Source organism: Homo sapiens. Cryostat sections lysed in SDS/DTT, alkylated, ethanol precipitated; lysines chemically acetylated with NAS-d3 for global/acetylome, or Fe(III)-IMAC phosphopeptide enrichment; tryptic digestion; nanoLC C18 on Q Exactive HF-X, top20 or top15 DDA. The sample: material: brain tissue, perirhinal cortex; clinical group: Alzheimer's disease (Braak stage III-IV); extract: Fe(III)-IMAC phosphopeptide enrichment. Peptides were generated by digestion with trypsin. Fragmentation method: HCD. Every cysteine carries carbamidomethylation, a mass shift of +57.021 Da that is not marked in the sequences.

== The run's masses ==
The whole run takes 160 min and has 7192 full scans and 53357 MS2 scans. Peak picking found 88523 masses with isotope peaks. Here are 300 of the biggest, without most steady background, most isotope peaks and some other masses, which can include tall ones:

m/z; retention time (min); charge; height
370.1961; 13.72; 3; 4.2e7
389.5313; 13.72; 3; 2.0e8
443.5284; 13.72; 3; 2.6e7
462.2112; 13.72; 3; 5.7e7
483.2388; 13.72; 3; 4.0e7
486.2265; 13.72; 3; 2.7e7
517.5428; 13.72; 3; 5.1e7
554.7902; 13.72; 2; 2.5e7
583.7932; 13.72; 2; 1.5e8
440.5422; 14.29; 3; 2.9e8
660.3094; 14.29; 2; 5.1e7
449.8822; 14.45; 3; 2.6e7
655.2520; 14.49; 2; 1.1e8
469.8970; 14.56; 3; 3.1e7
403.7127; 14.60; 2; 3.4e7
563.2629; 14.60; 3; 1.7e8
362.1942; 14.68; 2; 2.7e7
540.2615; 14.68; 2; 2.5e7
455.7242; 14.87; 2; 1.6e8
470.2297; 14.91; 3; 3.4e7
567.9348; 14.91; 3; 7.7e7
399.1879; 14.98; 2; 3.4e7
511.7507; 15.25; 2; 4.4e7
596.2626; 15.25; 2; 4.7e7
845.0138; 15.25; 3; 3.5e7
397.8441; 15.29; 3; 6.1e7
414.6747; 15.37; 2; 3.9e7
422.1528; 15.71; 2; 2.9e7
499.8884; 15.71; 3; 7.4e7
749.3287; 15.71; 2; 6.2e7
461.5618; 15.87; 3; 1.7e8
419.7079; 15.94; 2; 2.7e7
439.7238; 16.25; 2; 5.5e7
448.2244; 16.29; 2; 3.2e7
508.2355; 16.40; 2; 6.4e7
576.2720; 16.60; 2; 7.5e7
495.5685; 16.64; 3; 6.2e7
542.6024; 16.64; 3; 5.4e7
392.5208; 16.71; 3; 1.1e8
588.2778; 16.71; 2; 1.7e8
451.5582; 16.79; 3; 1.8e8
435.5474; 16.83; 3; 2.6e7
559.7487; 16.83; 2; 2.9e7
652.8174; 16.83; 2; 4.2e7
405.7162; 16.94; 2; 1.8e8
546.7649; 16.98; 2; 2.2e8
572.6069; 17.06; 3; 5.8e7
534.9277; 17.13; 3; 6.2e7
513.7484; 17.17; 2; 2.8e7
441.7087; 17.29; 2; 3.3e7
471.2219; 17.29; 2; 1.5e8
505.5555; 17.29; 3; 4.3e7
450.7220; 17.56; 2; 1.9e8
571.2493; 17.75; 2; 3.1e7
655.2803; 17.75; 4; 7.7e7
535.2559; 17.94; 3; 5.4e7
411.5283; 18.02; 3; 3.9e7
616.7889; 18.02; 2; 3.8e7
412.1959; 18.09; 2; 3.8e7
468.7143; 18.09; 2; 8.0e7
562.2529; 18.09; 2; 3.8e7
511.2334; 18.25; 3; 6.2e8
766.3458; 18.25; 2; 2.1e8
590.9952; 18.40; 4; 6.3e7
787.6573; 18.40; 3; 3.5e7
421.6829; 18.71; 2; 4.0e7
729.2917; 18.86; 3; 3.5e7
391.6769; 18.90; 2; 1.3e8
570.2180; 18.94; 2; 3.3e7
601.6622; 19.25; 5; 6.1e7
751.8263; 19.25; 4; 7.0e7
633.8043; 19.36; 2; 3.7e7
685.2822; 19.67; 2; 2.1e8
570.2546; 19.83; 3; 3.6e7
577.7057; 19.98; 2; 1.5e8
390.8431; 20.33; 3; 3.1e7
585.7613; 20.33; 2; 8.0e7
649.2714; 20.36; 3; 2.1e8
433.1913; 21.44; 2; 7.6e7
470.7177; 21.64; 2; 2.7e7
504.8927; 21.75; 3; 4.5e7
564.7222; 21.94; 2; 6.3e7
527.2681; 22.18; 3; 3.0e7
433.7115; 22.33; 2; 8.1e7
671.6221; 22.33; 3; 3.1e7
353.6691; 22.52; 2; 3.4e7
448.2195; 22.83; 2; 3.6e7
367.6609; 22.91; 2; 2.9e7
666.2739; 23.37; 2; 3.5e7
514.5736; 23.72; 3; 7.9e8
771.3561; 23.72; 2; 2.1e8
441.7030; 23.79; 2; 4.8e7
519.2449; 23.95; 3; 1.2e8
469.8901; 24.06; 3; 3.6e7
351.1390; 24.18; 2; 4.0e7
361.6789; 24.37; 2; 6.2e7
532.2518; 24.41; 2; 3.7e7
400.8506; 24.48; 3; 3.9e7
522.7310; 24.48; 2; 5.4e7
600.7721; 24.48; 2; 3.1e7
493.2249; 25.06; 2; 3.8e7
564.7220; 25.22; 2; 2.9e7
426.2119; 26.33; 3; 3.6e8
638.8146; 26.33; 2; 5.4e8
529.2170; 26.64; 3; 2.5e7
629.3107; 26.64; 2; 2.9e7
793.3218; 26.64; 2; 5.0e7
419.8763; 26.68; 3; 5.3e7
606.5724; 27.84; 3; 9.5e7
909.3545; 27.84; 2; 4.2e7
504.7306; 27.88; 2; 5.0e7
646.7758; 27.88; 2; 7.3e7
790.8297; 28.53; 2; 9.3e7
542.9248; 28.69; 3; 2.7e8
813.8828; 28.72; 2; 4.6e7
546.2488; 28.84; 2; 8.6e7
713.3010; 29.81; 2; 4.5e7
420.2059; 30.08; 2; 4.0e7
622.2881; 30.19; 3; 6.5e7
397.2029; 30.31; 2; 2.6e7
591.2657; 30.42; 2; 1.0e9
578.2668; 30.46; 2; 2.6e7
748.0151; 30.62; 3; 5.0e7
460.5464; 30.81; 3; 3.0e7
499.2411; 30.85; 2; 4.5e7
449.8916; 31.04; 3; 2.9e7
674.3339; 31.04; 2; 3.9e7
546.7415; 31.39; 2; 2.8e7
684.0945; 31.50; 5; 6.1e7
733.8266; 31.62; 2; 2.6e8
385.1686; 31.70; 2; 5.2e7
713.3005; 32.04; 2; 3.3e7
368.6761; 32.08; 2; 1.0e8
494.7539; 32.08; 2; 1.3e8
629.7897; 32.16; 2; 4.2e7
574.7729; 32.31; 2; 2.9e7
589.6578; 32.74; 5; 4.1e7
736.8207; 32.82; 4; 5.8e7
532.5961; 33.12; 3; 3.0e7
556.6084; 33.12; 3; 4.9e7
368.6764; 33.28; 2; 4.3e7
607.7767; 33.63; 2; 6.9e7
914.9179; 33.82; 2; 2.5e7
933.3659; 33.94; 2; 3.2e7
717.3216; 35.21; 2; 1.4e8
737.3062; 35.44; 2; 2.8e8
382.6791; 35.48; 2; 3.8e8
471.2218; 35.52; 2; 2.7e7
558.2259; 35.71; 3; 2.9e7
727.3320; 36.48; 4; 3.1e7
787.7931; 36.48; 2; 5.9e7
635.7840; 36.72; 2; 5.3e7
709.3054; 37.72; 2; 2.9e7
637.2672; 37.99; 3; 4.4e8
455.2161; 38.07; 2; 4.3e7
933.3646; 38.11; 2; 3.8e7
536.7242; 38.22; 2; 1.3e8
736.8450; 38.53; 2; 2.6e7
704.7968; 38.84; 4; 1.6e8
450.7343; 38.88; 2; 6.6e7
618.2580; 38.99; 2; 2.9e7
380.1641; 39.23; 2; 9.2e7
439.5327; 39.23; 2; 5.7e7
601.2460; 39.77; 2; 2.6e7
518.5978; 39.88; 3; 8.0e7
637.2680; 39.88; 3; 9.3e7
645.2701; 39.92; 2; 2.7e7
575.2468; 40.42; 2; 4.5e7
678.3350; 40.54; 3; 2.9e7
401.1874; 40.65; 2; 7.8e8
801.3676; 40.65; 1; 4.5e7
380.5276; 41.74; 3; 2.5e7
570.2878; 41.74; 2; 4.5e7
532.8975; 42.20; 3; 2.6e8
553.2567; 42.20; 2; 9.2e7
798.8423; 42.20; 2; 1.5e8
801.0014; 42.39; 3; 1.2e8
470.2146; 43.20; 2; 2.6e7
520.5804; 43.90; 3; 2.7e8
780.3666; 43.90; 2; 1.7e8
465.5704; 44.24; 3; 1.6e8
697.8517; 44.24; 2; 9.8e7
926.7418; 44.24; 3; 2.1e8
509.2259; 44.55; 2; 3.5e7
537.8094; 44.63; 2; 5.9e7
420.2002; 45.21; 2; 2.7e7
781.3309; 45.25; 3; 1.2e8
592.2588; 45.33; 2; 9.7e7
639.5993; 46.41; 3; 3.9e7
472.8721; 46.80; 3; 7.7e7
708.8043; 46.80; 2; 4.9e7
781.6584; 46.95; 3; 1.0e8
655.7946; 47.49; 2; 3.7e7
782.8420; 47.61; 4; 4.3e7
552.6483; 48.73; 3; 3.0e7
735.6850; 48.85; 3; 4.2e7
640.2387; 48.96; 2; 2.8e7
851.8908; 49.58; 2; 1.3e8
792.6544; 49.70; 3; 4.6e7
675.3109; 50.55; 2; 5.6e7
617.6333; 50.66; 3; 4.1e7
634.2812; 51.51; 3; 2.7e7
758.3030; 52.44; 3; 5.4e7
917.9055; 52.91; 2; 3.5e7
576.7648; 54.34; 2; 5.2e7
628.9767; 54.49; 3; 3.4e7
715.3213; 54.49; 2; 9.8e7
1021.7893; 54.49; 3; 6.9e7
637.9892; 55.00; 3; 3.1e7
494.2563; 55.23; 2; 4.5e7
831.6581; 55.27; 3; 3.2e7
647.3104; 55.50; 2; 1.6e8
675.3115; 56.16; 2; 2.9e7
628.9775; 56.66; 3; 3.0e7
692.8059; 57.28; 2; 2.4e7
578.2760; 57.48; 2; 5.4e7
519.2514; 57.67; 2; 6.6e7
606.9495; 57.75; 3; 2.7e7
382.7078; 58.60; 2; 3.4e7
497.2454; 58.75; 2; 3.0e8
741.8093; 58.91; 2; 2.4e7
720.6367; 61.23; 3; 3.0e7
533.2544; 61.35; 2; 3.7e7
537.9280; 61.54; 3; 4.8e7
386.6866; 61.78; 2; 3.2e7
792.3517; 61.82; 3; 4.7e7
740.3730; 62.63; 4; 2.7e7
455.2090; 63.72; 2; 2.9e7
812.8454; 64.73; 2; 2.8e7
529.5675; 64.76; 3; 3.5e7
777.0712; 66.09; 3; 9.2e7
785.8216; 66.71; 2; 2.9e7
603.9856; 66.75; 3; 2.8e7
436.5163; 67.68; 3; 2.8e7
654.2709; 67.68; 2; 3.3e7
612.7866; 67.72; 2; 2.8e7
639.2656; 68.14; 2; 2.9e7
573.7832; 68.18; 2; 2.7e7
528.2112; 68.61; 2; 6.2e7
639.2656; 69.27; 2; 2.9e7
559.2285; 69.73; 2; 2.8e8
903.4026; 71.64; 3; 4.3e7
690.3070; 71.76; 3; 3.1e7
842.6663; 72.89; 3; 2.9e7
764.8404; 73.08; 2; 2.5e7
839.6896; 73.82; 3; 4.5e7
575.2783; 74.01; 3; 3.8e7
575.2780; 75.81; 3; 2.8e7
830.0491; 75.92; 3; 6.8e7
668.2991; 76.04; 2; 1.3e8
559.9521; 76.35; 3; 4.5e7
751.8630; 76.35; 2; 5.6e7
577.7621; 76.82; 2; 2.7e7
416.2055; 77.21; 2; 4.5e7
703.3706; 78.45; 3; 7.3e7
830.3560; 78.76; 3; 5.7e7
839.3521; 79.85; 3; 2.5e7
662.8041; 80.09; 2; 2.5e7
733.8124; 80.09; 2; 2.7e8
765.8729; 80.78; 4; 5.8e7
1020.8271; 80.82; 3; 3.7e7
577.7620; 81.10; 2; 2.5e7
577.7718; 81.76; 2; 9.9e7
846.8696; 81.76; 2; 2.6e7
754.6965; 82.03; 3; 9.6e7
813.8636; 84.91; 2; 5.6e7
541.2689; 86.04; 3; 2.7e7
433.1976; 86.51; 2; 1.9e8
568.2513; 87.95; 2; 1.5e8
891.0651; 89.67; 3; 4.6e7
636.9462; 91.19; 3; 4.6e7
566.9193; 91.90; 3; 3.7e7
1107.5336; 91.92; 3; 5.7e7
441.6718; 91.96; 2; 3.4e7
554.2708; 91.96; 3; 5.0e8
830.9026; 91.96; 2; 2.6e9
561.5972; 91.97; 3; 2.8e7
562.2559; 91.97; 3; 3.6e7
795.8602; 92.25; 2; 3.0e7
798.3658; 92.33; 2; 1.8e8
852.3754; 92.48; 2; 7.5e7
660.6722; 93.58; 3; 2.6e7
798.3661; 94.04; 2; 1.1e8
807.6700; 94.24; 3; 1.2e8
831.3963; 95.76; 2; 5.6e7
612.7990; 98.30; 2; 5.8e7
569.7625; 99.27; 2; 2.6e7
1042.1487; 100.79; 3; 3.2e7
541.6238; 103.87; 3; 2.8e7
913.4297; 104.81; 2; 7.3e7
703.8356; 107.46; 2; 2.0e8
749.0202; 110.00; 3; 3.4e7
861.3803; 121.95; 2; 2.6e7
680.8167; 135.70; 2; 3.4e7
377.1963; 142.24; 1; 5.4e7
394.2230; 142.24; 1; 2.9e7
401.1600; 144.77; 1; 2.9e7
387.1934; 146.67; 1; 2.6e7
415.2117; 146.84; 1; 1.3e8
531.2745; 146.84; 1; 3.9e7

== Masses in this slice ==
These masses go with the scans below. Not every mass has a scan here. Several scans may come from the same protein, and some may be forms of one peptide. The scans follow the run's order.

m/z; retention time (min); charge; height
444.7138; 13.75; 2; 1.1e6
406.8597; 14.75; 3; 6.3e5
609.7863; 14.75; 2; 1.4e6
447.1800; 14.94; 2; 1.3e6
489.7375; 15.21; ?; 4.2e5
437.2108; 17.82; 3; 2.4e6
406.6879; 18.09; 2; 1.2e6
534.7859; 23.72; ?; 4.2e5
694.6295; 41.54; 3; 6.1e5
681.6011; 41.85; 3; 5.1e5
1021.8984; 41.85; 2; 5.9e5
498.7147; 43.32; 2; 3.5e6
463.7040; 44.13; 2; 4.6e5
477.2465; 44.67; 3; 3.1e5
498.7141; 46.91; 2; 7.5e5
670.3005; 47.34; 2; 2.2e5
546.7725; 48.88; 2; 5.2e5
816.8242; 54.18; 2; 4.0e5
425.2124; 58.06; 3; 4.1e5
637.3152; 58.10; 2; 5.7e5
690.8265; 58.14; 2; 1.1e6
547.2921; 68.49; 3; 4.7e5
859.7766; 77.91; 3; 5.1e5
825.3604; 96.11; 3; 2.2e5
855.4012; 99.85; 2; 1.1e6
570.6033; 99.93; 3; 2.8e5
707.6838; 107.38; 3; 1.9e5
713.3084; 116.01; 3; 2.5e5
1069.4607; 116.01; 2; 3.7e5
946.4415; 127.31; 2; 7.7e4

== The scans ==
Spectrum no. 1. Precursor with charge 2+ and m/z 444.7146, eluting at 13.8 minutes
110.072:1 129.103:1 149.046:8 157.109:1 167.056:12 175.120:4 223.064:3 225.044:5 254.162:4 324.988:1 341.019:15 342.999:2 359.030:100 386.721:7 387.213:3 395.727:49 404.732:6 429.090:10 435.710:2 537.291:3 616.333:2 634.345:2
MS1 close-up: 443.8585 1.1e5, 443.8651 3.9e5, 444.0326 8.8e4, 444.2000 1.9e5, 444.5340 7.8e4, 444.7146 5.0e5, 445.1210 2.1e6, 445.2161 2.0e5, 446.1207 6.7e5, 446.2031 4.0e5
Match: RPGS(+79.97)VHR
P(correct): 99%
Alternatives: nothing close
From: Muscarinic acetylcholine receptor M1 (CHRM1, P11229)
Explained peaks: [(175.12, "y1+"), (254.16, "b2+"), (157.11, "y1-H2O+"), (537.29, "y5-H3PO4+"), (634.35, "y6-H3PO4+"), (616.33, "b6-H3PO4+"), (395.73, "p-H3PO4++"), (435.71, "p-H2O++"), (110.07, "imm(H)")]

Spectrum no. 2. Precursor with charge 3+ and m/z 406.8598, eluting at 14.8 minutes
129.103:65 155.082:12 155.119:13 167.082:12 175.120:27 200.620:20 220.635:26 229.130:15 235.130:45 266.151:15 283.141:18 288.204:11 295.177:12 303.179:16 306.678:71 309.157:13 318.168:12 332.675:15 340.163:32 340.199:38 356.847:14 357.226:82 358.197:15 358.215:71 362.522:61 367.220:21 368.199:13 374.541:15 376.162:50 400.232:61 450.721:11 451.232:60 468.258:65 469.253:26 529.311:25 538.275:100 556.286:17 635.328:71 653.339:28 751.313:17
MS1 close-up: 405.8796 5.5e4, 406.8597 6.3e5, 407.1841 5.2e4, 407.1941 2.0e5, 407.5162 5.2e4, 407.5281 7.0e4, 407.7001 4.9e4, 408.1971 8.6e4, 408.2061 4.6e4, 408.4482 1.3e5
Match: KGPGQPSS(+79.97)PQR
P(correct): 98%
Alternatives: nothing close
From: CD2 antigen cytoplasmic tail-binding protein 2 (CD2BP2, O95400)
Explained peaks: [(175.12, "y1+"), (303.18, "y2+"), (400.23, "y3+"), (200.62, "y3++"), (751.31, "y6+"), (376.16, "y6++"), (340.20, "b4+"), (468.26, "b5+"), (469.25, "y4-H3PO4+"), (235.13, "y4-H3PO4++"), (556.29, "y5-H3PO4+"), (653.34, "y6-H3PO4+"), (266.15, "b3-NH3+"), (451.23, "b5-NH3+"), (283.14, "int PGQ"), (340.16, "int GPGQ")]

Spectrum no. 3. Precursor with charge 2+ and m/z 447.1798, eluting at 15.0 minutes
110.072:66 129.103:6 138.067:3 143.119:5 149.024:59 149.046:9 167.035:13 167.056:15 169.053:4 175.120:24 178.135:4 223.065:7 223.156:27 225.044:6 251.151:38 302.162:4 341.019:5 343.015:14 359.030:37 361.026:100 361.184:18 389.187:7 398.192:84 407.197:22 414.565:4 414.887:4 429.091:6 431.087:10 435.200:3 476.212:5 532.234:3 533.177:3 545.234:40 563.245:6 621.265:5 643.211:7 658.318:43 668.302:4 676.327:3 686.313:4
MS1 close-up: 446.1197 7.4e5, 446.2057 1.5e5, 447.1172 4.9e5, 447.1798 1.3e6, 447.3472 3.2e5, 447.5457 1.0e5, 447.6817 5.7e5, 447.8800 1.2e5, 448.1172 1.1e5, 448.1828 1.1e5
Match: HLS(+79.97)DADR
P(correct): 99%
Alternatives: nothing close
From: Rho guanine nucleotide exchange factor TIAM2 (TIAM2, Q8IVF5)
Explained peaks: [(175.12, "y1+"), (361.18, "y3+"), (476.21, "y4+"), (643.21, "y5+"), (251.15, "b2+"), (533.18, "b4+"), (545.23, "y5-H3PO4+"), (658.32, "y6-H3PO4+"), (435.20, "b4-H3PO4+"), (621.27, "b6-H3PO4+"), (223.16, "a2+"), (398.19, "p-H3PO4++"), (110.07, "imm(H)")]

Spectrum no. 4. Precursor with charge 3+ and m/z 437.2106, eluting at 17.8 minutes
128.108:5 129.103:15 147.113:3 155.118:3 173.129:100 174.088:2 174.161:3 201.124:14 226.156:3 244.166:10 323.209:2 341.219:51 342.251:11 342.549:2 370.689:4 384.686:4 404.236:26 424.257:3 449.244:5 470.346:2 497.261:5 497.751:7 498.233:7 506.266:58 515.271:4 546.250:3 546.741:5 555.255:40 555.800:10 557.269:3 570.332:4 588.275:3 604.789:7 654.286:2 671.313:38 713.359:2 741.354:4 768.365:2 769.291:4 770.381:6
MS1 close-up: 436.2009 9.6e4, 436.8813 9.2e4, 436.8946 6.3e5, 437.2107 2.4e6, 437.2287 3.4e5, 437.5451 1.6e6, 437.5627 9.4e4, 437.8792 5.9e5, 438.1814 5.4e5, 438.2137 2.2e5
Match: TVNSTRET(+79.97)PPK
P(correct): 60%
Alternatives: TVNS(+79.97)TRETPPK - 25%; TVNST(+79.97)RETPPK - 10%
The doubt is over which residue is modified.
From: Heterochromatin protein 1-binding protein 3 (HP1BP3, Q5SSJ5)
Explained peaks, assuming the first: [(147.11, "y1+"), (244.17, "y2+"), (341.22, "y3+"), (498.23, "y8++"), (555.26, "y9++"), (604.79, "y10++"), (201.12, "b2+"), (129.10, "y1-H2O+"), (226.16, "y2-H2O+"), (323.21, "y3-H2O+"), (424.26, "y4-H3PO4+"), (449.24, "y8-H3PO4++"), (506.27, "y9-H3PO4++"), (546.25, "y9-H2O++"), (546.74, "y9-NH3++"), (555.80, "y10-H3PO4++"), (770.38, "b7-H2O+"), (173.13, "a2+")]

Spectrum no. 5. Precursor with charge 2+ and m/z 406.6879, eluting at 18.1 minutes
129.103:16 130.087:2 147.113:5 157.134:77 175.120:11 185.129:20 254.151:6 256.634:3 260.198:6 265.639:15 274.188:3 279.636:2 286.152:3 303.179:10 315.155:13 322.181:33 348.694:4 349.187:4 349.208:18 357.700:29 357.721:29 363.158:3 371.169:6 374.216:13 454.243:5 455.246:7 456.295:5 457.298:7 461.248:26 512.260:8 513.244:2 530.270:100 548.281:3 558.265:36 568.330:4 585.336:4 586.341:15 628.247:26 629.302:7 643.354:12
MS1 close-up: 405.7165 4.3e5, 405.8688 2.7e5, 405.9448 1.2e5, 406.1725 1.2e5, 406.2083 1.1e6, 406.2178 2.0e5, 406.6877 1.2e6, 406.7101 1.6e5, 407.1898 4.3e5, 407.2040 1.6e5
Match: ALS(+79.97)SAQR
P(correct): 99%
Alternatives: nothing close
From: Isoform 2 of Atlastin-2 (ATL2, Q8NHH9-2) (or a close relative)
Explained peaks: [(175.12, "y1+"), (303.18, "y2+"), (374.22, "y3+"), (461.25, "y4+"), (628.25, "y5+"), (371.17, "y6++"), (185.13, "b2+"), (286.15, "y2-NH3+"), (530.27, "y5-H3PO4+"), (265.64, "y5-H3PO4++"), (643.35, "y6-H3PO4+"), (322.18, "y6-H3PO4++"), (254.15, "b3-H3PO4+"), (157.13, "a2+"), (357.70, "p-H3PO4++")]

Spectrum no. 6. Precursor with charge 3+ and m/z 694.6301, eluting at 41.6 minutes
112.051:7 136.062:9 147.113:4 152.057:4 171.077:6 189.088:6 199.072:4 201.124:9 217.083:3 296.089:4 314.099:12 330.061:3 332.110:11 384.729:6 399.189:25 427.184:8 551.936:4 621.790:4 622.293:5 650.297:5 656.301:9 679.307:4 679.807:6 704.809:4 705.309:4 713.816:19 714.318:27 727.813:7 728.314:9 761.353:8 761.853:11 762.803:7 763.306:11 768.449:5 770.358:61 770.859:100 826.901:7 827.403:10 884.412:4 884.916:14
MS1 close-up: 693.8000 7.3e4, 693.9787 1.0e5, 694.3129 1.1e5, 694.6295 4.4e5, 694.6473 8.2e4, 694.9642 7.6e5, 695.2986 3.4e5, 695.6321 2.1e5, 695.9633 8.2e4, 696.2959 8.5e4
Match: ESDILS(+79.97)DEDDDHRQTVK
P(correct): 99%
Alternatives: nothing close
From: Rho guanine nucleotide exchange factor TIAM2 (TIAM2, Q8IVF5)
Explained peaks: [(147.11, "y1+"), (768.45, "y6+"), (384.73, "y6++"), (621.79, "y10++"), (679.31, "y11++"), (762.80, "y12++"), (217.08, "b2+"), (332.11, "b3+"), (713.82, "y12-H3PO4++"), (770.36, "y13-H3PO4++"), (826.90, "y14-H3PO4++"), (884.41, "y15-H3PO4++"), (199.07, "b2-H2O+"), (314.10, "b3-H2O+"), (427.18, "b4-H2O+"), (189.09, "a2+"), (622.29, "y10++ M+1"), (679.81, "y11++ M+1"), (714.32, "y12-H3PO4++ M+1"), (763.31, "y12++ M+1"), (770.86, "y13-H3PO4++ M+1"), (827.40, "y14-H3PO4++ M+1")]

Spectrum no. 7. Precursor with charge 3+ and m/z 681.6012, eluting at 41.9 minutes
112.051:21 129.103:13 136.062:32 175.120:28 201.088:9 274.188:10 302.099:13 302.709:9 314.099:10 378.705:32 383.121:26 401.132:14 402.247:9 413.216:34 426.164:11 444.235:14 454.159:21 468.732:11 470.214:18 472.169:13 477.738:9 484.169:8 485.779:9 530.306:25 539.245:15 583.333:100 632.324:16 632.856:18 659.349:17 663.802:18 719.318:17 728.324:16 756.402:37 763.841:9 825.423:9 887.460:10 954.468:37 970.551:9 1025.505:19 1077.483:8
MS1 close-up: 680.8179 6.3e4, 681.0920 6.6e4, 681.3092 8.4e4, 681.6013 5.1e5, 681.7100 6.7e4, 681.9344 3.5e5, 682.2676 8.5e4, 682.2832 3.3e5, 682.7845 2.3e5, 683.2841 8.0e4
Match: ESDSAEGDEAES(+79.97)PEQQVR
P(correct): 99%
Alternatives: nothing close
From: Isoform 7 of DENN domain-containing protein 1A (DENND1A, Q8TEH3-7) (or a close relative)
Explained peaks: [(175.12, "y1+"), (274.19, "y2+"), (402.25, "y3+"), (530.31, "y4+"), (659.35, "y5+"), (756.40, "y6+"), (378.71, "y6++"), (825.42, "y7-H3PO4+"), (413.22, "y7-H3PO4++"), (954.47, "y8-H3PO4+"), (477.74, "y8-H3PO4++"), (1025.51, "y9-H3PO4+"), (663.80, "y12-H3PO4++"), (728.32, "y13-H3PO4++"), (763.84, "y14-H3PO4++"), (314.10, "b3-H2O+"), (401.13, "b4-H2O+"), (472.17, "b5-H2O+"), (201.09, "int AE"), (302.10, "int EGD")]

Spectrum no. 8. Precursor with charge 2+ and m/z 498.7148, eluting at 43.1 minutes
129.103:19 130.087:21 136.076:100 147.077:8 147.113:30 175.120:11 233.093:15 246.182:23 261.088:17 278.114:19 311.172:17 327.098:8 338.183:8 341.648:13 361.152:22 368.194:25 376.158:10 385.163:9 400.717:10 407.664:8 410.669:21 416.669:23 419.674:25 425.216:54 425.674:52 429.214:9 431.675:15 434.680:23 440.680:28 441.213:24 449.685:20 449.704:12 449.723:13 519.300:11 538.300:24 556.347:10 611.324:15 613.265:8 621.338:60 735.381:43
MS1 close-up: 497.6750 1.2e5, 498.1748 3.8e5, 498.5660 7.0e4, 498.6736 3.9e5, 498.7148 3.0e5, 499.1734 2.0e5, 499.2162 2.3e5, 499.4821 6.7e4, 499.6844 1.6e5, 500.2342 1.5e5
Match: YNT(+79.97)ISYR
P(correct): 99%
Alternatives: nothing close
From: Ermin (ERMN, Q8TAM6)
Explained peaks: [(175.12, "y1+"), (338.18, "y2+"), (425.22, "y3+"), (538.30, "y4+"), (278.11, "b2+"), (621.34, "y5-H3PO4+"), (311.17, "y5-H3PO4++"), (735.38, "y6-H3PO4+"), (368.19, "y6-H3PO4++"), (261.09, "b2-NH3+"), (361.15, "b3-H3PO4+"), (449.72, "p-H3PO4++"), (136.08, "imm(Y)")]

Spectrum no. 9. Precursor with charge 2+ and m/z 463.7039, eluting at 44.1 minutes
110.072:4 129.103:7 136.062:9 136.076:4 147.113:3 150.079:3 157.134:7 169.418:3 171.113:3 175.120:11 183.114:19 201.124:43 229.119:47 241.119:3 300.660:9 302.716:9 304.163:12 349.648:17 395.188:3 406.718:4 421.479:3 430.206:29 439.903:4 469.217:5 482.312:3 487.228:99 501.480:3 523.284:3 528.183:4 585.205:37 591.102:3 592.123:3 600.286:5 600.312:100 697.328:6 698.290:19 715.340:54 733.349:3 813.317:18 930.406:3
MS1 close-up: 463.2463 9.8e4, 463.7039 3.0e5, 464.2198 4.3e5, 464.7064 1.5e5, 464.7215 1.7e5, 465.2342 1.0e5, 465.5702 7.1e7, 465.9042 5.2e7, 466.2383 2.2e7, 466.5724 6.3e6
Match: LDLGGS(+79.97)ER
P(correct): 99%
Alternatives: nothing close
From: Isoform 7 of DENN domain-containing protein 1A (DENND1A, Q8TEH3-7) (or a close relative)
Explained peaks: [(175.12, "y1+"), (304.16, "y2+"), (528.18, "y4+"), (585.21, "y5+"), (698.29, "y6+"), (349.65, "y6++"), (813.32, "y7+"), (229.12, "b2+"), (430.21, "y4-H3PO4+"), (487.23, "y5-H3PO4+"), (600.31, "y6-H3PO4+"), (300.66, "y6-H3PO4++"), (715.34, "y7-H3PO4+"), (201.12, "a2+"), (171.11, "int LG")]

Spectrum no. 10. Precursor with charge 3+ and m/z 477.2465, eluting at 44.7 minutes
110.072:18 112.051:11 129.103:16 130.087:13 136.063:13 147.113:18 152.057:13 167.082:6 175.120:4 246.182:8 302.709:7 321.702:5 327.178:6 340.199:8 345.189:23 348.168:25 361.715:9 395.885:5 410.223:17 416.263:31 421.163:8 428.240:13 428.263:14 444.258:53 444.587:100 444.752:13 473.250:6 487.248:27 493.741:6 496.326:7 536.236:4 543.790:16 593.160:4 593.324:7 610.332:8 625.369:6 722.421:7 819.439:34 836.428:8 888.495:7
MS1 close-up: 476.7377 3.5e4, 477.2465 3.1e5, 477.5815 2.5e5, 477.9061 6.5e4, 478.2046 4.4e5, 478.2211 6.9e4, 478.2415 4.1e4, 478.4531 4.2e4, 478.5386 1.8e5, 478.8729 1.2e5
Match: RTSVPS(+79.97)PEHLVK
P(correct): 99%
Alternatives: nothing close
From: Isoform 7 of DENN domain-containing protein 1A (DENND1A, Q8TEH3-7) (or a close relative)
Explained peaks: [(147.11, "y1+"), (246.18, "y2+"), (496.33, "y4+"), (625.37, "y5+"), (722.42, "y6+"), (361.72, "y6++"), (493.74, "y8++"), (345.19, "b3+"), (444.26, "b4+"), (536.24, "b9++"), (129.10, "y1-H2O+"), (130.09, "y1-NH3+"), (888.50, "y8-H3PO4+"), (444.75, "y8-H3PO4++"), (327.18, "b3-H2O+"), (610.33, "b6-H3PO4+"), (836.43, "b8-H3PO4+"), (487.25, "b9-H3PO4++"), (543.79, "b10-H3PO4++"), (593.32, "b11-H3PO4++"), (416.26, "a4+"), (444.59, "p-H3PO4+++"), (110.07, "imm(H)")]

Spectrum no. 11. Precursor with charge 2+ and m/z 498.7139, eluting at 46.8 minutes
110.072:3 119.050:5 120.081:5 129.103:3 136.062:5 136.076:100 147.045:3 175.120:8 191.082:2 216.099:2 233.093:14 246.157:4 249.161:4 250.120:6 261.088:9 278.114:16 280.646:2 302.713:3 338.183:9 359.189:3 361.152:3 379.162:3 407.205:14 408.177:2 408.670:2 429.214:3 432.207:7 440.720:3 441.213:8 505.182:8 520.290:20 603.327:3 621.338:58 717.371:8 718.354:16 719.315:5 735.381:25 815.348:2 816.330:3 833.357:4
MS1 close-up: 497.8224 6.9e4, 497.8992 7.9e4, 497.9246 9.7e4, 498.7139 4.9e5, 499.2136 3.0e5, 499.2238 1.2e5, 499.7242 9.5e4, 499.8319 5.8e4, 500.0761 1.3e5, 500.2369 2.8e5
Same precursor as scan 8, but 4 min later. A modification may sit on another residue here, which would move the fragments between the two sites. Recurring here: that scan's b2+, y1+ and y2+.
Match: YNTIS(+79.97)YR
P(correct): 99%
Alternatives: nothing close
From: Ermin (ERMN, Q8TAM6)
Explained peaks: [(175.12, "y1+"), (338.18, "y2+"), (505.18, "y3+"), (719.32, "y5+"), (833.36, "y6+"), (278.11, "b2+"), (379.16, "b3+"), (407.21, "y3-H3PO4+"), (520.29, "y4-H3PO4+"), (621.34, "y5-H3PO4+"), (735.38, "y6-H3PO4+"), (815.35, "y6-H2O+"), (816.33, "y6-NH3+"), (408.18, "y6-H2O++"), (408.67, "y6-NH3++"), (261.09, "b2-NH3+"), (361.15, "b3-H2O+"), (250.12, "a2+"), (216.10, "int NT"), (136.08, "imm(Y)")]

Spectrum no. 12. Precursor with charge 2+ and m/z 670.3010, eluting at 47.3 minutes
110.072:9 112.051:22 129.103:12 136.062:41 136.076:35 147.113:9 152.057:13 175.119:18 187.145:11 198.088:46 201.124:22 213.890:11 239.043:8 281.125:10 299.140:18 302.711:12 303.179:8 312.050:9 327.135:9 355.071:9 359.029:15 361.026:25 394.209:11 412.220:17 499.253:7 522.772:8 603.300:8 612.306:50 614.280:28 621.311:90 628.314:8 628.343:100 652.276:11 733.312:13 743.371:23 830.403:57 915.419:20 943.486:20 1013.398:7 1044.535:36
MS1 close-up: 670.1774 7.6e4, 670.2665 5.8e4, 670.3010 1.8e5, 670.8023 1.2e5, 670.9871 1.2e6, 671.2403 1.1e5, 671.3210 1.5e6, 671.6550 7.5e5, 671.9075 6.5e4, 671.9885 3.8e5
Match: T(+79.97)GGTLSDPEVQR
P(correct): 99%
Alternatives: nothing close
From: Isoform 7 of DENN domain-containing protein 1A (DENND1A, Q8TEH3-7) (or a close relative)
Explained peaks: [(175.12, "y1+"), (303.18, "y2+"), (628.34, "y5+"), (743.37, "y6+"), (830.40, "y7+"), (943.49, "y8+"), (1044.54, "y9+"), (522.77, "y9++"), (239.04, "b2+"), (198.09, "b3-H3PO4+"), (412.22, "b5-H3PO4+"), (499.25, "b6-H3PO4+"), (614.28, "b7-H3PO4+"), (621.31, "p-H3PO4++"), (201.12, "int LS")]

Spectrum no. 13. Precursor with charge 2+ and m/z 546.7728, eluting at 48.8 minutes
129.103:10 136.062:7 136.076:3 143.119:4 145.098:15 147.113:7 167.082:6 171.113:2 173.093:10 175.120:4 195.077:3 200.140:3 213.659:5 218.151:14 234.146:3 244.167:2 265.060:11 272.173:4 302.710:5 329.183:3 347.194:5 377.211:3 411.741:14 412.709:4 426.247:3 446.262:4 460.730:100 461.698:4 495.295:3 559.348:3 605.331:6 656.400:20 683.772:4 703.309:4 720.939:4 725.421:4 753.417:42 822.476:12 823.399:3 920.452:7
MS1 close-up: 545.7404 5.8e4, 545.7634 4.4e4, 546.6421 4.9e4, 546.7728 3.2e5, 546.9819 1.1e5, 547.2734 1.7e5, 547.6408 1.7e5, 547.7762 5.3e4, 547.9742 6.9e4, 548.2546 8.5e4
Match: TAPS(+79.97)PLVEAK
P(correct): 99%
Alternatives: nothing close
From: Isoform 7 of DENN domain-containing protein 1A (DENND1A, Q8TEH3-7) (or a close relative)
Explained peaks: [(147.11, "y1+"), (218.15, "y2+"), (347.19, "y3+"), (446.26, "y4+"), (559.35, "y5+"), (656.40, "y6+"), (823.40, "y7+"), (920.45, "y8+"), (460.73, "y8++"), (173.09, "b2+"), (129.10, "y1-H2O+"), (200.14, "y2-H2O+"), (329.18, "y3-H2O+"), (725.42, "y7-H3PO4+"), (822.48, "y8-H3PO4+"), (411.74, "y8-H3PO4++"), (145.10, "a2+"), (265.06, "int PS(+79.97)"), (703.31, "int PS(+79.97)PLVE")]

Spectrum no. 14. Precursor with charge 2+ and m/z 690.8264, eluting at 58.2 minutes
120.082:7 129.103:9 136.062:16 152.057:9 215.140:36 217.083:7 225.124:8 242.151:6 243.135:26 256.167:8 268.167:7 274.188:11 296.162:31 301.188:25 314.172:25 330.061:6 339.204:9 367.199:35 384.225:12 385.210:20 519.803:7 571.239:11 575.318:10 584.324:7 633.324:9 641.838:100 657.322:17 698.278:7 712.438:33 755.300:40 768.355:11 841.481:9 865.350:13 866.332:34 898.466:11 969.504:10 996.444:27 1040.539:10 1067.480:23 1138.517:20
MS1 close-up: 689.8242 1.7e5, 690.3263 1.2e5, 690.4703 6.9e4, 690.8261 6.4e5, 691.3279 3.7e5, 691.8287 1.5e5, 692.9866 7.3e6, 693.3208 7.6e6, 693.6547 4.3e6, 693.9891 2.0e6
Match: ELAALQGSET(+79.97)PGK
P(correct): 95%
Alternatives: nothing close
From: Muscarinic acetylcholine receptor M1 (CHRM1, P11229)
Explained peaks: [(301.19, "y3+"), (698.28, "y6+"), (755.30, "y7+"), (996.44, "y9+"), (1067.48, "y10+"), (1138.52, "y11+"), (243.14, "b2+"), (314.17, "b3+"), (385.21, "b4+"), (129.10, "y1-H2O+"), (384.23, "y4-H3PO4+"), (657.32, "y7-H3PO4+"), (865.35, "y8-H2O+"), (866.33, "y8-NH3+"), (898.47, "y9-H3PO4+"), (969.50, "y10-H3PO4+"), (1040.54, "y11-H3PO4+"), (225.12, "b2-H2O+"), (296.16, "b3-H2O+"), (367.20, "b4-H2O+"), (215.14, "a2+"), (641.84, "p-H3PO4++"), (217.08, "int SE"), (242.15, "int LQ"), (256.17, "int LAA")]

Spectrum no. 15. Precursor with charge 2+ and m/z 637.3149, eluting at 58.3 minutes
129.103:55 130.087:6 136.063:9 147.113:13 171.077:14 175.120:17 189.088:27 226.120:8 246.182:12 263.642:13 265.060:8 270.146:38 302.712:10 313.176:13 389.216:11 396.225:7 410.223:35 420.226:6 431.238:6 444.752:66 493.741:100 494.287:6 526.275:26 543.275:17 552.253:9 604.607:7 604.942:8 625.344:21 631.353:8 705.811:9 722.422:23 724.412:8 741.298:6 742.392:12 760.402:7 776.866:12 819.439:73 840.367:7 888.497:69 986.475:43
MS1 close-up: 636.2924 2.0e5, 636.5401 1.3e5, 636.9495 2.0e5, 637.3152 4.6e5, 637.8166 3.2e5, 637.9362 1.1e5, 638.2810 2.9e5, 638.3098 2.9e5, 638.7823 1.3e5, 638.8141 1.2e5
Compared with scan 10, this peptide measures about 156.10 Da lighter. Recurring here: that scan's y1+, y2+, y6+ and y8++. Moved by the same mass: scan 10's b3+ to 189.09 (b2+ here).
Match: TSVPS(+79.97)PEHLVK
P(correct): 99%
Alternatives: nothing close
From: Isoform 7 of DENN domain-containing protein 1A (DENND1A, Q8TEH3-7) (or a close relative)
Explained peaks: [(147.11, "y1+"), (246.18, "y2+"), (722.42, "y6+"), (986.48, "y8+"), (493.74, "y8++"), (543.28, "y9++"), (189.09, "b2+"), (129.10, "y1-H2O+"), (130.09, "y1-NH3+"), (396.23, "y7-H3PO4++"), (888.50, "y8-H3PO4+"), (444.75, "y8-H3PO4++"), (494.29, "y9-H3PO4++"), (171.08, "b2-H2O+"), (270.15, "b3-H2O+"), (265.06, "int PS(+79.97)"), (741.30, "int PS(+79.97)PEHL")]

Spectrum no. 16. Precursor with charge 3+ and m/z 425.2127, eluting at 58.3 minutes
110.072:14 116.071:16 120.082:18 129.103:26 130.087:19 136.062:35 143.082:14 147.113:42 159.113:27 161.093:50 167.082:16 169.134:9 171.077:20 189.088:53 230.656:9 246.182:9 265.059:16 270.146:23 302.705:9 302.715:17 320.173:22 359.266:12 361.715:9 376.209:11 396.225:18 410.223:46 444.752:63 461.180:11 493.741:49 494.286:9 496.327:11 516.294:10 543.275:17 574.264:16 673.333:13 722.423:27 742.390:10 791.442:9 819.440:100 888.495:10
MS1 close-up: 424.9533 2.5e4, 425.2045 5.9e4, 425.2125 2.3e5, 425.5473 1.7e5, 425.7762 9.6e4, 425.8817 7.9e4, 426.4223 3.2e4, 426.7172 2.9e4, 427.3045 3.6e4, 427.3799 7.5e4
Same neutral mass as scan 15, in a different charge state and at about the same time. The peaks in common include scan 15's b2+, y1+, y2+, y6+, y8++ and y9++.
Match: TSVPS(+79.97)PEHLVK
P(correct): 99%
Alternatives: nothing close
From: Isoform 7 of DENN domain-containing protein 1A (DENND1A, Q8TEH3-7) (or a close relative)
Explained peaks: [(147.11, "y1+"), (246.18, "y2+"), (359.27, "y3+"), (496.33, "y4+"), (722.42, "y6+"), (361.72, "y6++"), (493.74, "y8++"), (543.28, "y9++"), (189.09, "b2+"), (129.10, "y1-H2O+"), (130.09, "y1-NH3+"), (791.44, "y7-H3PO4+"), (396.23, "y7-H3PO4++"), (888.50, "y8-H3PO4+"), (444.75, "y8-H3PO4++"), (494.29, "y9-H3PO4++"), (171.08, "b2-H2O+"), (270.15, "b3-H2O+"), (161.09, "a2+"), (265.06, "int PS(+79.97)"), (461.18, "int VPS(+79.97)P"), (110.07, "imm(H)")]

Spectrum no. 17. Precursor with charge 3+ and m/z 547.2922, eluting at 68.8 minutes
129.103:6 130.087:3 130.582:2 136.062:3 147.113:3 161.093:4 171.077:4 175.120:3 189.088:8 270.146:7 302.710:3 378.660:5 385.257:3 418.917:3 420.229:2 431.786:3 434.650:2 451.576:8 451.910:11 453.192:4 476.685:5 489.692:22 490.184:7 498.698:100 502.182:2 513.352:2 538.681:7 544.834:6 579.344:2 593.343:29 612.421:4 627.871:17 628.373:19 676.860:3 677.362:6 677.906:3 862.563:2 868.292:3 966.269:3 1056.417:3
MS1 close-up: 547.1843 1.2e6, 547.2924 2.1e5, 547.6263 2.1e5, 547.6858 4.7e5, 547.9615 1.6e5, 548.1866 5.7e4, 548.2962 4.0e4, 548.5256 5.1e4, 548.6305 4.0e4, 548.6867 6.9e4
Relative to scan 16, this peptide measures about 366.24 Da heavier. Recurring here: that scan's b2+. Shifted by that mass, divided by the ion's charge: scan 16's y1+ to 513.35 (y4+ here), y2+ to 612.42 (y5+ here), y4+ to 862.56 (y7+ here), y6++ to 544.83 (y9++ here), y8++ to 676.86 (y11++ here).
Match: TSVPS(+79.97)PEHLVKPLR
P(correct): 99%
Alternatives: nothing close
From: Isoform 7 of DENN domain-containing protein 1A (DENND1A, Q8TEH3-7) (or a close relative)
Explained peaks: [(175.12, "y1+"), (385.26, "y3+"), (513.35, "y4+"), (612.42, "y5+"), (862.56, "y7+"), (431.79, "y7++"), (544.83, "y9++"), (676.86, "y11++"), (451.58, "y11+++"), (189.09, "b2+"), (579.34, "y10-H3PO4++"), (627.87, "y11-H3PO4++"), (171.08, "b2-H2O+"), (270.15, "b3-H2O+"), (161.09, "a2+"), (451.91, "y11+++ M+1"), (628.37, "y11-H3PO4++ M+1")]

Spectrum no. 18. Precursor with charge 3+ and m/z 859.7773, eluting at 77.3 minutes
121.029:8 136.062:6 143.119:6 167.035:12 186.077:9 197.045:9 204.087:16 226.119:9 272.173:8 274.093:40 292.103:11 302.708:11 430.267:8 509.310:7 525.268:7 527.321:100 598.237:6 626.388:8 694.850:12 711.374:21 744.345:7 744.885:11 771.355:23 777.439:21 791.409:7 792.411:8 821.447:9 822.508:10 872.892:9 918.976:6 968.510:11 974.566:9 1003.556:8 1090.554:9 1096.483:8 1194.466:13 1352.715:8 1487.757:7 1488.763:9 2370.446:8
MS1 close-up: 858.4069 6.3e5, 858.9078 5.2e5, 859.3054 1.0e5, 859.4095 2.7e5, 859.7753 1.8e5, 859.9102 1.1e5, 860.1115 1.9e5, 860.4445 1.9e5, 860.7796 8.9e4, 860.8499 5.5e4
Match: GLPRPQQPQQEEVTS(+79.97)PVVPPSVK
P(correct): 80%
Alternatives: GLPRPQQPQQEEVT(+79.97)SPVVPPSVK - 5%
The doubt is over which residue is modified.
From: Nuclear receptor-binding protein (NRBP1, Q9UHY1)
Explained peaks, assuming the first: [(430.27, "y4+"), (527.32, "y5+"), (626.39, "y6+"), (822.51, "y8+"), (1090.55, "y10+"), (777.44, "b7+"), (694.85, "b12++"), (1487.76, "b13+"), (509.31, "y5-H2O+"), (143.12, "a2+"), (1488.76, "b13+ M+1")]

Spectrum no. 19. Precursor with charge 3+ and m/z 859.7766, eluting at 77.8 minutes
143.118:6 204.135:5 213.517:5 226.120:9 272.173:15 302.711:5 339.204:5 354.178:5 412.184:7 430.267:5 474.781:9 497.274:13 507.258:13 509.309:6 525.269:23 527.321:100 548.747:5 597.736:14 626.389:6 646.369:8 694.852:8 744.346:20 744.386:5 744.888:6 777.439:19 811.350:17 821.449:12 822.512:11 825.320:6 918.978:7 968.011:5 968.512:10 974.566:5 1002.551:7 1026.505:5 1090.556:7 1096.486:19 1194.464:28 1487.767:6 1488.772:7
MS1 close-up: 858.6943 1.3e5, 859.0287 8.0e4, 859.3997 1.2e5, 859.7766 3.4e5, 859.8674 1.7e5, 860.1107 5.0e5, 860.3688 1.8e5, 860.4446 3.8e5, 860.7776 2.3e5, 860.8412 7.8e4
Match: GLPRPQQPQQEEVTS(+79.97)PVVPPSVK
P(correct): 85%
Alternatives: GLPRPQQPQQEEVT(+79.97)SPVVPPSVK - 5%
The doubt is over which residue is modified.
From: Nuclear receptor-binding protein (NRBP1, Q9UHY1)
Explained peaks, assuming the first: [(430.27, "y4+"), (527.32, "y5+"), (626.39, "y6+"), (822.51, "y8+"), (1090.56, "y10+"), (777.44, "b7+"), (1002.55, "b9+"), (694.85, "b12++"), (1487.77, "b13+"), (744.39, "b13++"), (509.31, "y5-H2O+"), (143.12, "a2+"), (354.18, "int PQQ"), (744.89, "b13++ M+1"), (1488.77, "b13+ M+1")]

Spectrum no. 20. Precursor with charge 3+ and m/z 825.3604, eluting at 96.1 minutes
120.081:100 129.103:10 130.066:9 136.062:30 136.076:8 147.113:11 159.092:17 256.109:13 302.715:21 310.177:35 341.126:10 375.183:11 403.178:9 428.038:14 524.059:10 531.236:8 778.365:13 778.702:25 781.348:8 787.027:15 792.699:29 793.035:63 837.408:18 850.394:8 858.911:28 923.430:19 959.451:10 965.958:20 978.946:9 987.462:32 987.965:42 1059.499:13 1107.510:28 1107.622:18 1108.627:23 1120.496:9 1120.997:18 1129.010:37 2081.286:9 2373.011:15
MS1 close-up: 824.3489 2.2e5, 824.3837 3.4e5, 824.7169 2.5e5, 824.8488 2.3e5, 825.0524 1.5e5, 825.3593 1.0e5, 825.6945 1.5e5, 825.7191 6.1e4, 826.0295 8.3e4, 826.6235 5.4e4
Match: no reliable match

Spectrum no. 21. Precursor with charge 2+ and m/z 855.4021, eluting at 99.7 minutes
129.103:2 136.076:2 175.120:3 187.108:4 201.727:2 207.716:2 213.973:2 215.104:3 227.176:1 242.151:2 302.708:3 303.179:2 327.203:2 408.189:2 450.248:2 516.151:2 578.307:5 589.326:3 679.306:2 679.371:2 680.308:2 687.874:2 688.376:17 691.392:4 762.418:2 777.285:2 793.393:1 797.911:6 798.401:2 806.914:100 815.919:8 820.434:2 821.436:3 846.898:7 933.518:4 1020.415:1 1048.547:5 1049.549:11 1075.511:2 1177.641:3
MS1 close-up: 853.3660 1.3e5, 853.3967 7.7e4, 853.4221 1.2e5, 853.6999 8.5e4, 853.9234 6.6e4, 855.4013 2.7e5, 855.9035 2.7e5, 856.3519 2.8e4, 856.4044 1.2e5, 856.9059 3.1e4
Match: (-17.03)-QGS(+79.97)PTKDIEIQFQR
P(correct): 98%
Alternatives: nothing close
From: Rho guanine nucleotide exchange factor TIAM2 (TIAM2, Q8IVF5)
Explained peaks: [(175.12, "y1+"), (303.18, "y2+"), (450.25, "y3+"), (578.31, "y4+"), (691.39, "y5+"), (820.43, "y6+"), (933.52, "y7+"), (1048.55, "y8+"), (687.87, "y11++"), (777.29, "b7+"), (516.15, "b5-H2O+"), (679.31, "b7-H3PO4+")]

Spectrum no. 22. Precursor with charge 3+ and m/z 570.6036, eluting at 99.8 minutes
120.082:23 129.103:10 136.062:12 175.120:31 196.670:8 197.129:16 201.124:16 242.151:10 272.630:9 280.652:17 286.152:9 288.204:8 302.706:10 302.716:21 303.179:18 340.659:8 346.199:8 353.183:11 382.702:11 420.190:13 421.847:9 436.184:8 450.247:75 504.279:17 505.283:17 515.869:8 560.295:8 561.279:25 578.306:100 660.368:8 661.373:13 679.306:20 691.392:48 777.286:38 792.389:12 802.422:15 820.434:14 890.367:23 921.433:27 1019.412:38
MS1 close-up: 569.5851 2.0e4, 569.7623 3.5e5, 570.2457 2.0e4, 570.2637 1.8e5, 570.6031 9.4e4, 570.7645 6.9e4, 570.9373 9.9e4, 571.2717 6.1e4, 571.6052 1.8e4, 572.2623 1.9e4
Same neutral mass as scan 21, in a different charge state and at about the same time. The peaks in common include scan 21's b7+, y1+, y2+, y3+, y4+, y5+ and y6+.
Match: (-17.03)-QGS(+79.97)PTKDIEIQFQR
P(correct): 85%
Alternatives: (-17.03)-QGSPT(+79.97)KDIEIQFQR - 15%
The doubt is over which residue is modified.
From: Rho guanine nucleotide exchange factor TIAM2 (TIAM2, Q8IVF5)
Explained peaks, assuming the first: [(175.12, "y1+"), (303.18, "y2+"), (450.25, "y3+"), (578.31, "y4+"), (691.39, "y5+"), (346.20, "y5++"), (820.43, "y6+"), (777.29, "b7+"), (890.37, "b8+"), (1019.41, "b9+"), (286.15, "y2-NH3+"), (560.30, "y4-H2O+"), (561.28, "y4-NH3+"), (802.42, "y6-H2O+"), (436.18, "b5-H3PO4+"), (679.31, "b7-H3PO4+"), (792.39, "b8-H3PO4+"), (921.43, "b9-H3PO4+"), (242.15, "int IQ"), (120.08, "imm(F)")]

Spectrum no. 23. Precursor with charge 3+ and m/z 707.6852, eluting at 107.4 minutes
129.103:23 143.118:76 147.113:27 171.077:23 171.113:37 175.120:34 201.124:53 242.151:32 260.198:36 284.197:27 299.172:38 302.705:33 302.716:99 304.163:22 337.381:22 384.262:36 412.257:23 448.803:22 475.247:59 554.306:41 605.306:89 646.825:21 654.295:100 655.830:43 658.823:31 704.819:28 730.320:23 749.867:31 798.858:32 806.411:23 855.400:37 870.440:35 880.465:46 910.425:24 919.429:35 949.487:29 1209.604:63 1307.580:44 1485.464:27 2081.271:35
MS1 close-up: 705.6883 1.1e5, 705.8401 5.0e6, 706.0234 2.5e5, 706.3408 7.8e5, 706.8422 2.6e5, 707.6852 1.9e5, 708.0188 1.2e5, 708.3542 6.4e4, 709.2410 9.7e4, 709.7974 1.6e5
Match: GLLGALTSTPYS(+79.97)PTQHLER
P(correct): 99%
Alternatives: nothing close
From: CYFIP-related Rac1 interactor B (CYRIB, Q9NUQ9)
Explained peaks: [(175.12, "y1+"), (304.16, "y2+"), (554.31, "y4+"), (880.47, "y7+"), (1307.58, "y10+"), (654.30, "y10++"), (704.82, "y11++"), (798.86, "y13++"), (855.40, "y14++"), (919.43, "y16++"), (171.11, "b2+"), (284.20, "b3+"), (412.26, "b5+"), (949.49, "y8-H3PO4+"), (475.25, "y8-H3PO4++"), (1209.60, "y10-H3PO4+"), (605.31, "y10-H3PO4++"), (655.83, "y11-H3PO4++"), (749.87, "y13-H3PO4++"), (806.41, "y14-H3PO4++"), (870.44, "y16-H3PO4++"), (910.43, "y16-H2O++"), (143.12, "a2+"), (384.26, "a5+"), (242.15, "int LGA")]

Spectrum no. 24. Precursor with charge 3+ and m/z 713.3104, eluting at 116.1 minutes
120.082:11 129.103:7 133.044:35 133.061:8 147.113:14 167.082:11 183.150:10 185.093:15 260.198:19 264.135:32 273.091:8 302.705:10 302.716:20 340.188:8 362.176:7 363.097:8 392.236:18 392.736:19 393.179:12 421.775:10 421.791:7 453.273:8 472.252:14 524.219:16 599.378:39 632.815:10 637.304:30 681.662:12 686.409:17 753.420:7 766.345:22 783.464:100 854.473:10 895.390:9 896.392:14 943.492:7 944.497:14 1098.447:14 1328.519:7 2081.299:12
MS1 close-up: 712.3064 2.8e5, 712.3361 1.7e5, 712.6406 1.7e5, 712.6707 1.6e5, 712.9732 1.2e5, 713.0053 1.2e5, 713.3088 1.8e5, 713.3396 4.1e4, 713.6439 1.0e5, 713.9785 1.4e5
Match: S(+79.97)PPEMLEESDCPSPLELK
P(correct): 99%
Alternatives: nothing close
From: Dual specificity calcium/calmodulin-dependent 3',5'-cyclic nucleotide phosphodiesterase 1B (PDE1B, Q01064)
Explained peaks: [(147.11, "y1+"), (260.20, "y2+"), (599.38, "y5+"), (686.41, "y6+"), (783.46, "y7+"), (392.24, "y7++"), (943.49, "y8+"), (472.25, "y8++"), (129.10, "y1-H2O+"), (167.08, "b2-H3PO4+"), (264.14, "b3-H3PO4+"), (393.18, "b4-H3PO4+"), (524.22, "b5-H3PO4+"), (637.30, "b6-H3PO4+"), (766.35, "b7-H3PO4+"), (895.39, "b8-H3PO4+"), (185.09, "int PS"), (340.19, "int PLE"), (363.10, "int SDC"), (453.27, "int PLEL"), (133.04, "imm(C(cam))")]

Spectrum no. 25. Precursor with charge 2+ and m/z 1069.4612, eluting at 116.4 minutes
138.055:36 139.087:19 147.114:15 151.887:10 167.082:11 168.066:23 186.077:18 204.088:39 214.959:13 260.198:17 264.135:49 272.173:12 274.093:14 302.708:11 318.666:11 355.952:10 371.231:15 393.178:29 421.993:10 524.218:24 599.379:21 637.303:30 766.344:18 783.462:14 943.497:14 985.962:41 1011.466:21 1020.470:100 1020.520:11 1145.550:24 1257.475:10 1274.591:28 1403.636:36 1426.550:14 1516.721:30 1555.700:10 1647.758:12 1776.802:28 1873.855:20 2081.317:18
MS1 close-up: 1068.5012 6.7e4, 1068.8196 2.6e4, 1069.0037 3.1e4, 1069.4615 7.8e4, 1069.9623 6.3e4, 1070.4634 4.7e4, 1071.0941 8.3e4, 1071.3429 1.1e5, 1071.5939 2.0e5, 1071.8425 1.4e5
The same neutral mass as scan 24, at another charge and at about the same time. Shared peaks include that scan's y1+, y2+, y5+, y7+ and y8+.
Match: S(+79.97)PPEMLEESDCPSPLELK
P(correct): 99%
Alternatives: nothing close
From: Dual specificity calcium/calmodulin-dependent 3',5'-cyclic nucleotide phosphodiesterase 1B (PDE1B, Q01064)
Explained peaks: [(147.11, "y1+"), (260.20, "y2+"), (599.38, "y5+"), (783.46, "y7+"), (943.50, "y8+"), (1145.55, "y10+"), (1274.59, "y11+"), (1403.64, "y12+"), (1516.72, "y13+"), (1647.76, "y14+"), (1776.80, "y15+"), (1873.86, "y16+"), (985.96, "y17++"), (371.23, "y3-H2O+"), (167.08, "b2-H3PO4+"), (264.14, "b3-H3PO4+"), (393.18, "b4-H3PO4+"), (524.22, "b5-H3PO4+"), (637.30, "b6-H3PO4+"), (766.34, "b7-H3PO4+"), (1257.48, "b11-H3PO4+"), (1020.47, "p-H3PO4++")]

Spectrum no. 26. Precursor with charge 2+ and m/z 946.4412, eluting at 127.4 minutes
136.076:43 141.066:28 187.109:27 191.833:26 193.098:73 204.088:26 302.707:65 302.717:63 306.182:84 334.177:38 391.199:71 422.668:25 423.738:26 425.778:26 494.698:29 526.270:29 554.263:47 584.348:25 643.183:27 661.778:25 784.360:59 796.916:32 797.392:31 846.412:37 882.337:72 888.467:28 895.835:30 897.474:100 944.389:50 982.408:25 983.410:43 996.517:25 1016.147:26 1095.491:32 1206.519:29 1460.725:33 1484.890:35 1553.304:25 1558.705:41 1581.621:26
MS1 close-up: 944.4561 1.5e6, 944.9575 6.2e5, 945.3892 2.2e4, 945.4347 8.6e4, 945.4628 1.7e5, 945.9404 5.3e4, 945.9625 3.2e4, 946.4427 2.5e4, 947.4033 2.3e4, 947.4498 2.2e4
Match: no reliable match

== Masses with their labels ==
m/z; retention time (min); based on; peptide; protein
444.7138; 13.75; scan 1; RPGS(+79.97)VHR; CHRM1
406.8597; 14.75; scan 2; KGPGQPSS(+79.97)PQR; CD2BP2
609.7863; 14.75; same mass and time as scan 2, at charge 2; KGPGQPSS(+79.97)PQR; CD2BP2
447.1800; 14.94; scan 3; HLS(+79.97)DADR; TIAM2
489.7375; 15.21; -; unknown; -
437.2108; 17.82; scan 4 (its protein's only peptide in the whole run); TVNSTRET(+79.97)PPK (site uncertain); HP1BP3 (rests on one peptide)
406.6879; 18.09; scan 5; ALS(+79.97)SAQR; ATL2 (or a close relative)
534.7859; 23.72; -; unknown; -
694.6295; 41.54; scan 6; ESDILS(+79.97)DEDDDHRQTVK; TIAM2
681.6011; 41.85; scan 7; ESDSAEGDEAES(+79.97)PEQQVR; DENND1A (or a close relative)
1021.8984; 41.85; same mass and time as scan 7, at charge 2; ESDSAEGDEAES(+79.97)PEQQVR; DENND1A (or a close relative)
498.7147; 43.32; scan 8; YNT(+79.97)ISYR; ERMN
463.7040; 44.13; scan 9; LDLGGS(+79.97)ER; DENND1A (or a close relative)
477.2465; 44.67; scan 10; RTSVPS(+79.97)PEHLVK; DENND1A (or a close relative)
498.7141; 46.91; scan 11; YNTIS(+79.97)YR; ERMN
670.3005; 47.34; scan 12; T(+79.97)GGTLSDPEVQR; DENND1A (or a close relative)
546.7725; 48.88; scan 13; TAPS(+79.97)PLVEAK; DENND1A (or a close relative)
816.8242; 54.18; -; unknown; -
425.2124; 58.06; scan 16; TSVPS(+79.97)PEHLVK; DENND1A (or a close relative)
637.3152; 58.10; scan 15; TSVPS(+79.97)PEHLVK; DENND1A (or a close relative)
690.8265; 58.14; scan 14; ELAALQGSET(+79.97)PGK; CHRM1
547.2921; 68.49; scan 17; TSVPS(+79.97)PEHLVKPLR; DENND1A (or a close relative)
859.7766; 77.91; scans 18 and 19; GLPRPQQPQQEEVTS(+79.97)PVVPPSVK (site uncertain); NRBP1
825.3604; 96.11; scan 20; unknown; -
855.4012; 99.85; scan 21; (-17.03)-QGS(+79.97)PTKDIEIQFQR; TIAM2
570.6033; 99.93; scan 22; (-17.03)-QGS(+79.97)PTKDIEIQFQR (site uncertain); TIAM2
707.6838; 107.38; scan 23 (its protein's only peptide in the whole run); GLLGALTSTPYS(+79.97)PTQHLER; CYRIB (rests on one peptide)
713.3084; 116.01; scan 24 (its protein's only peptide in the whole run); S(+79.97)PPEMLEESDCPSPLELK; PDE1B (rests on one peptide)
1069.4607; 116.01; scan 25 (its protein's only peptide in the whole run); S(+79.97)PPEMLEESDCPSPLELK; PDE1B (rests on one peptide)
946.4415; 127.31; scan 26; unknown; -

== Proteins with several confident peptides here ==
- Scans 1 and 14: 2 peptides of Muscarinic acetylcholine receptor M1 (CHRM1, P11229). These scans cover residues 221-233 and 448-454 of its 460 residues.
- Scans 3, 6, 21 and 22: 3 peptides of Rho guanine nucleotide exchange factor TIAM2 (TIAM2, Q8IVF5). These scans cover residues 1093-1099 and 1564-1594 of its 1701 residues.
- Scans 7, 9, 10, 12, 13, 15, 16 and 17: 7 peptides of Isoform 7 of DENN domain-containing protein 1A (DENND1A, Q8TEH3-7). These scans cover residues 24-35, 428-437, 476-490, 536-553 and 615-622 of its 1010 residues. Each could also come from a close relative.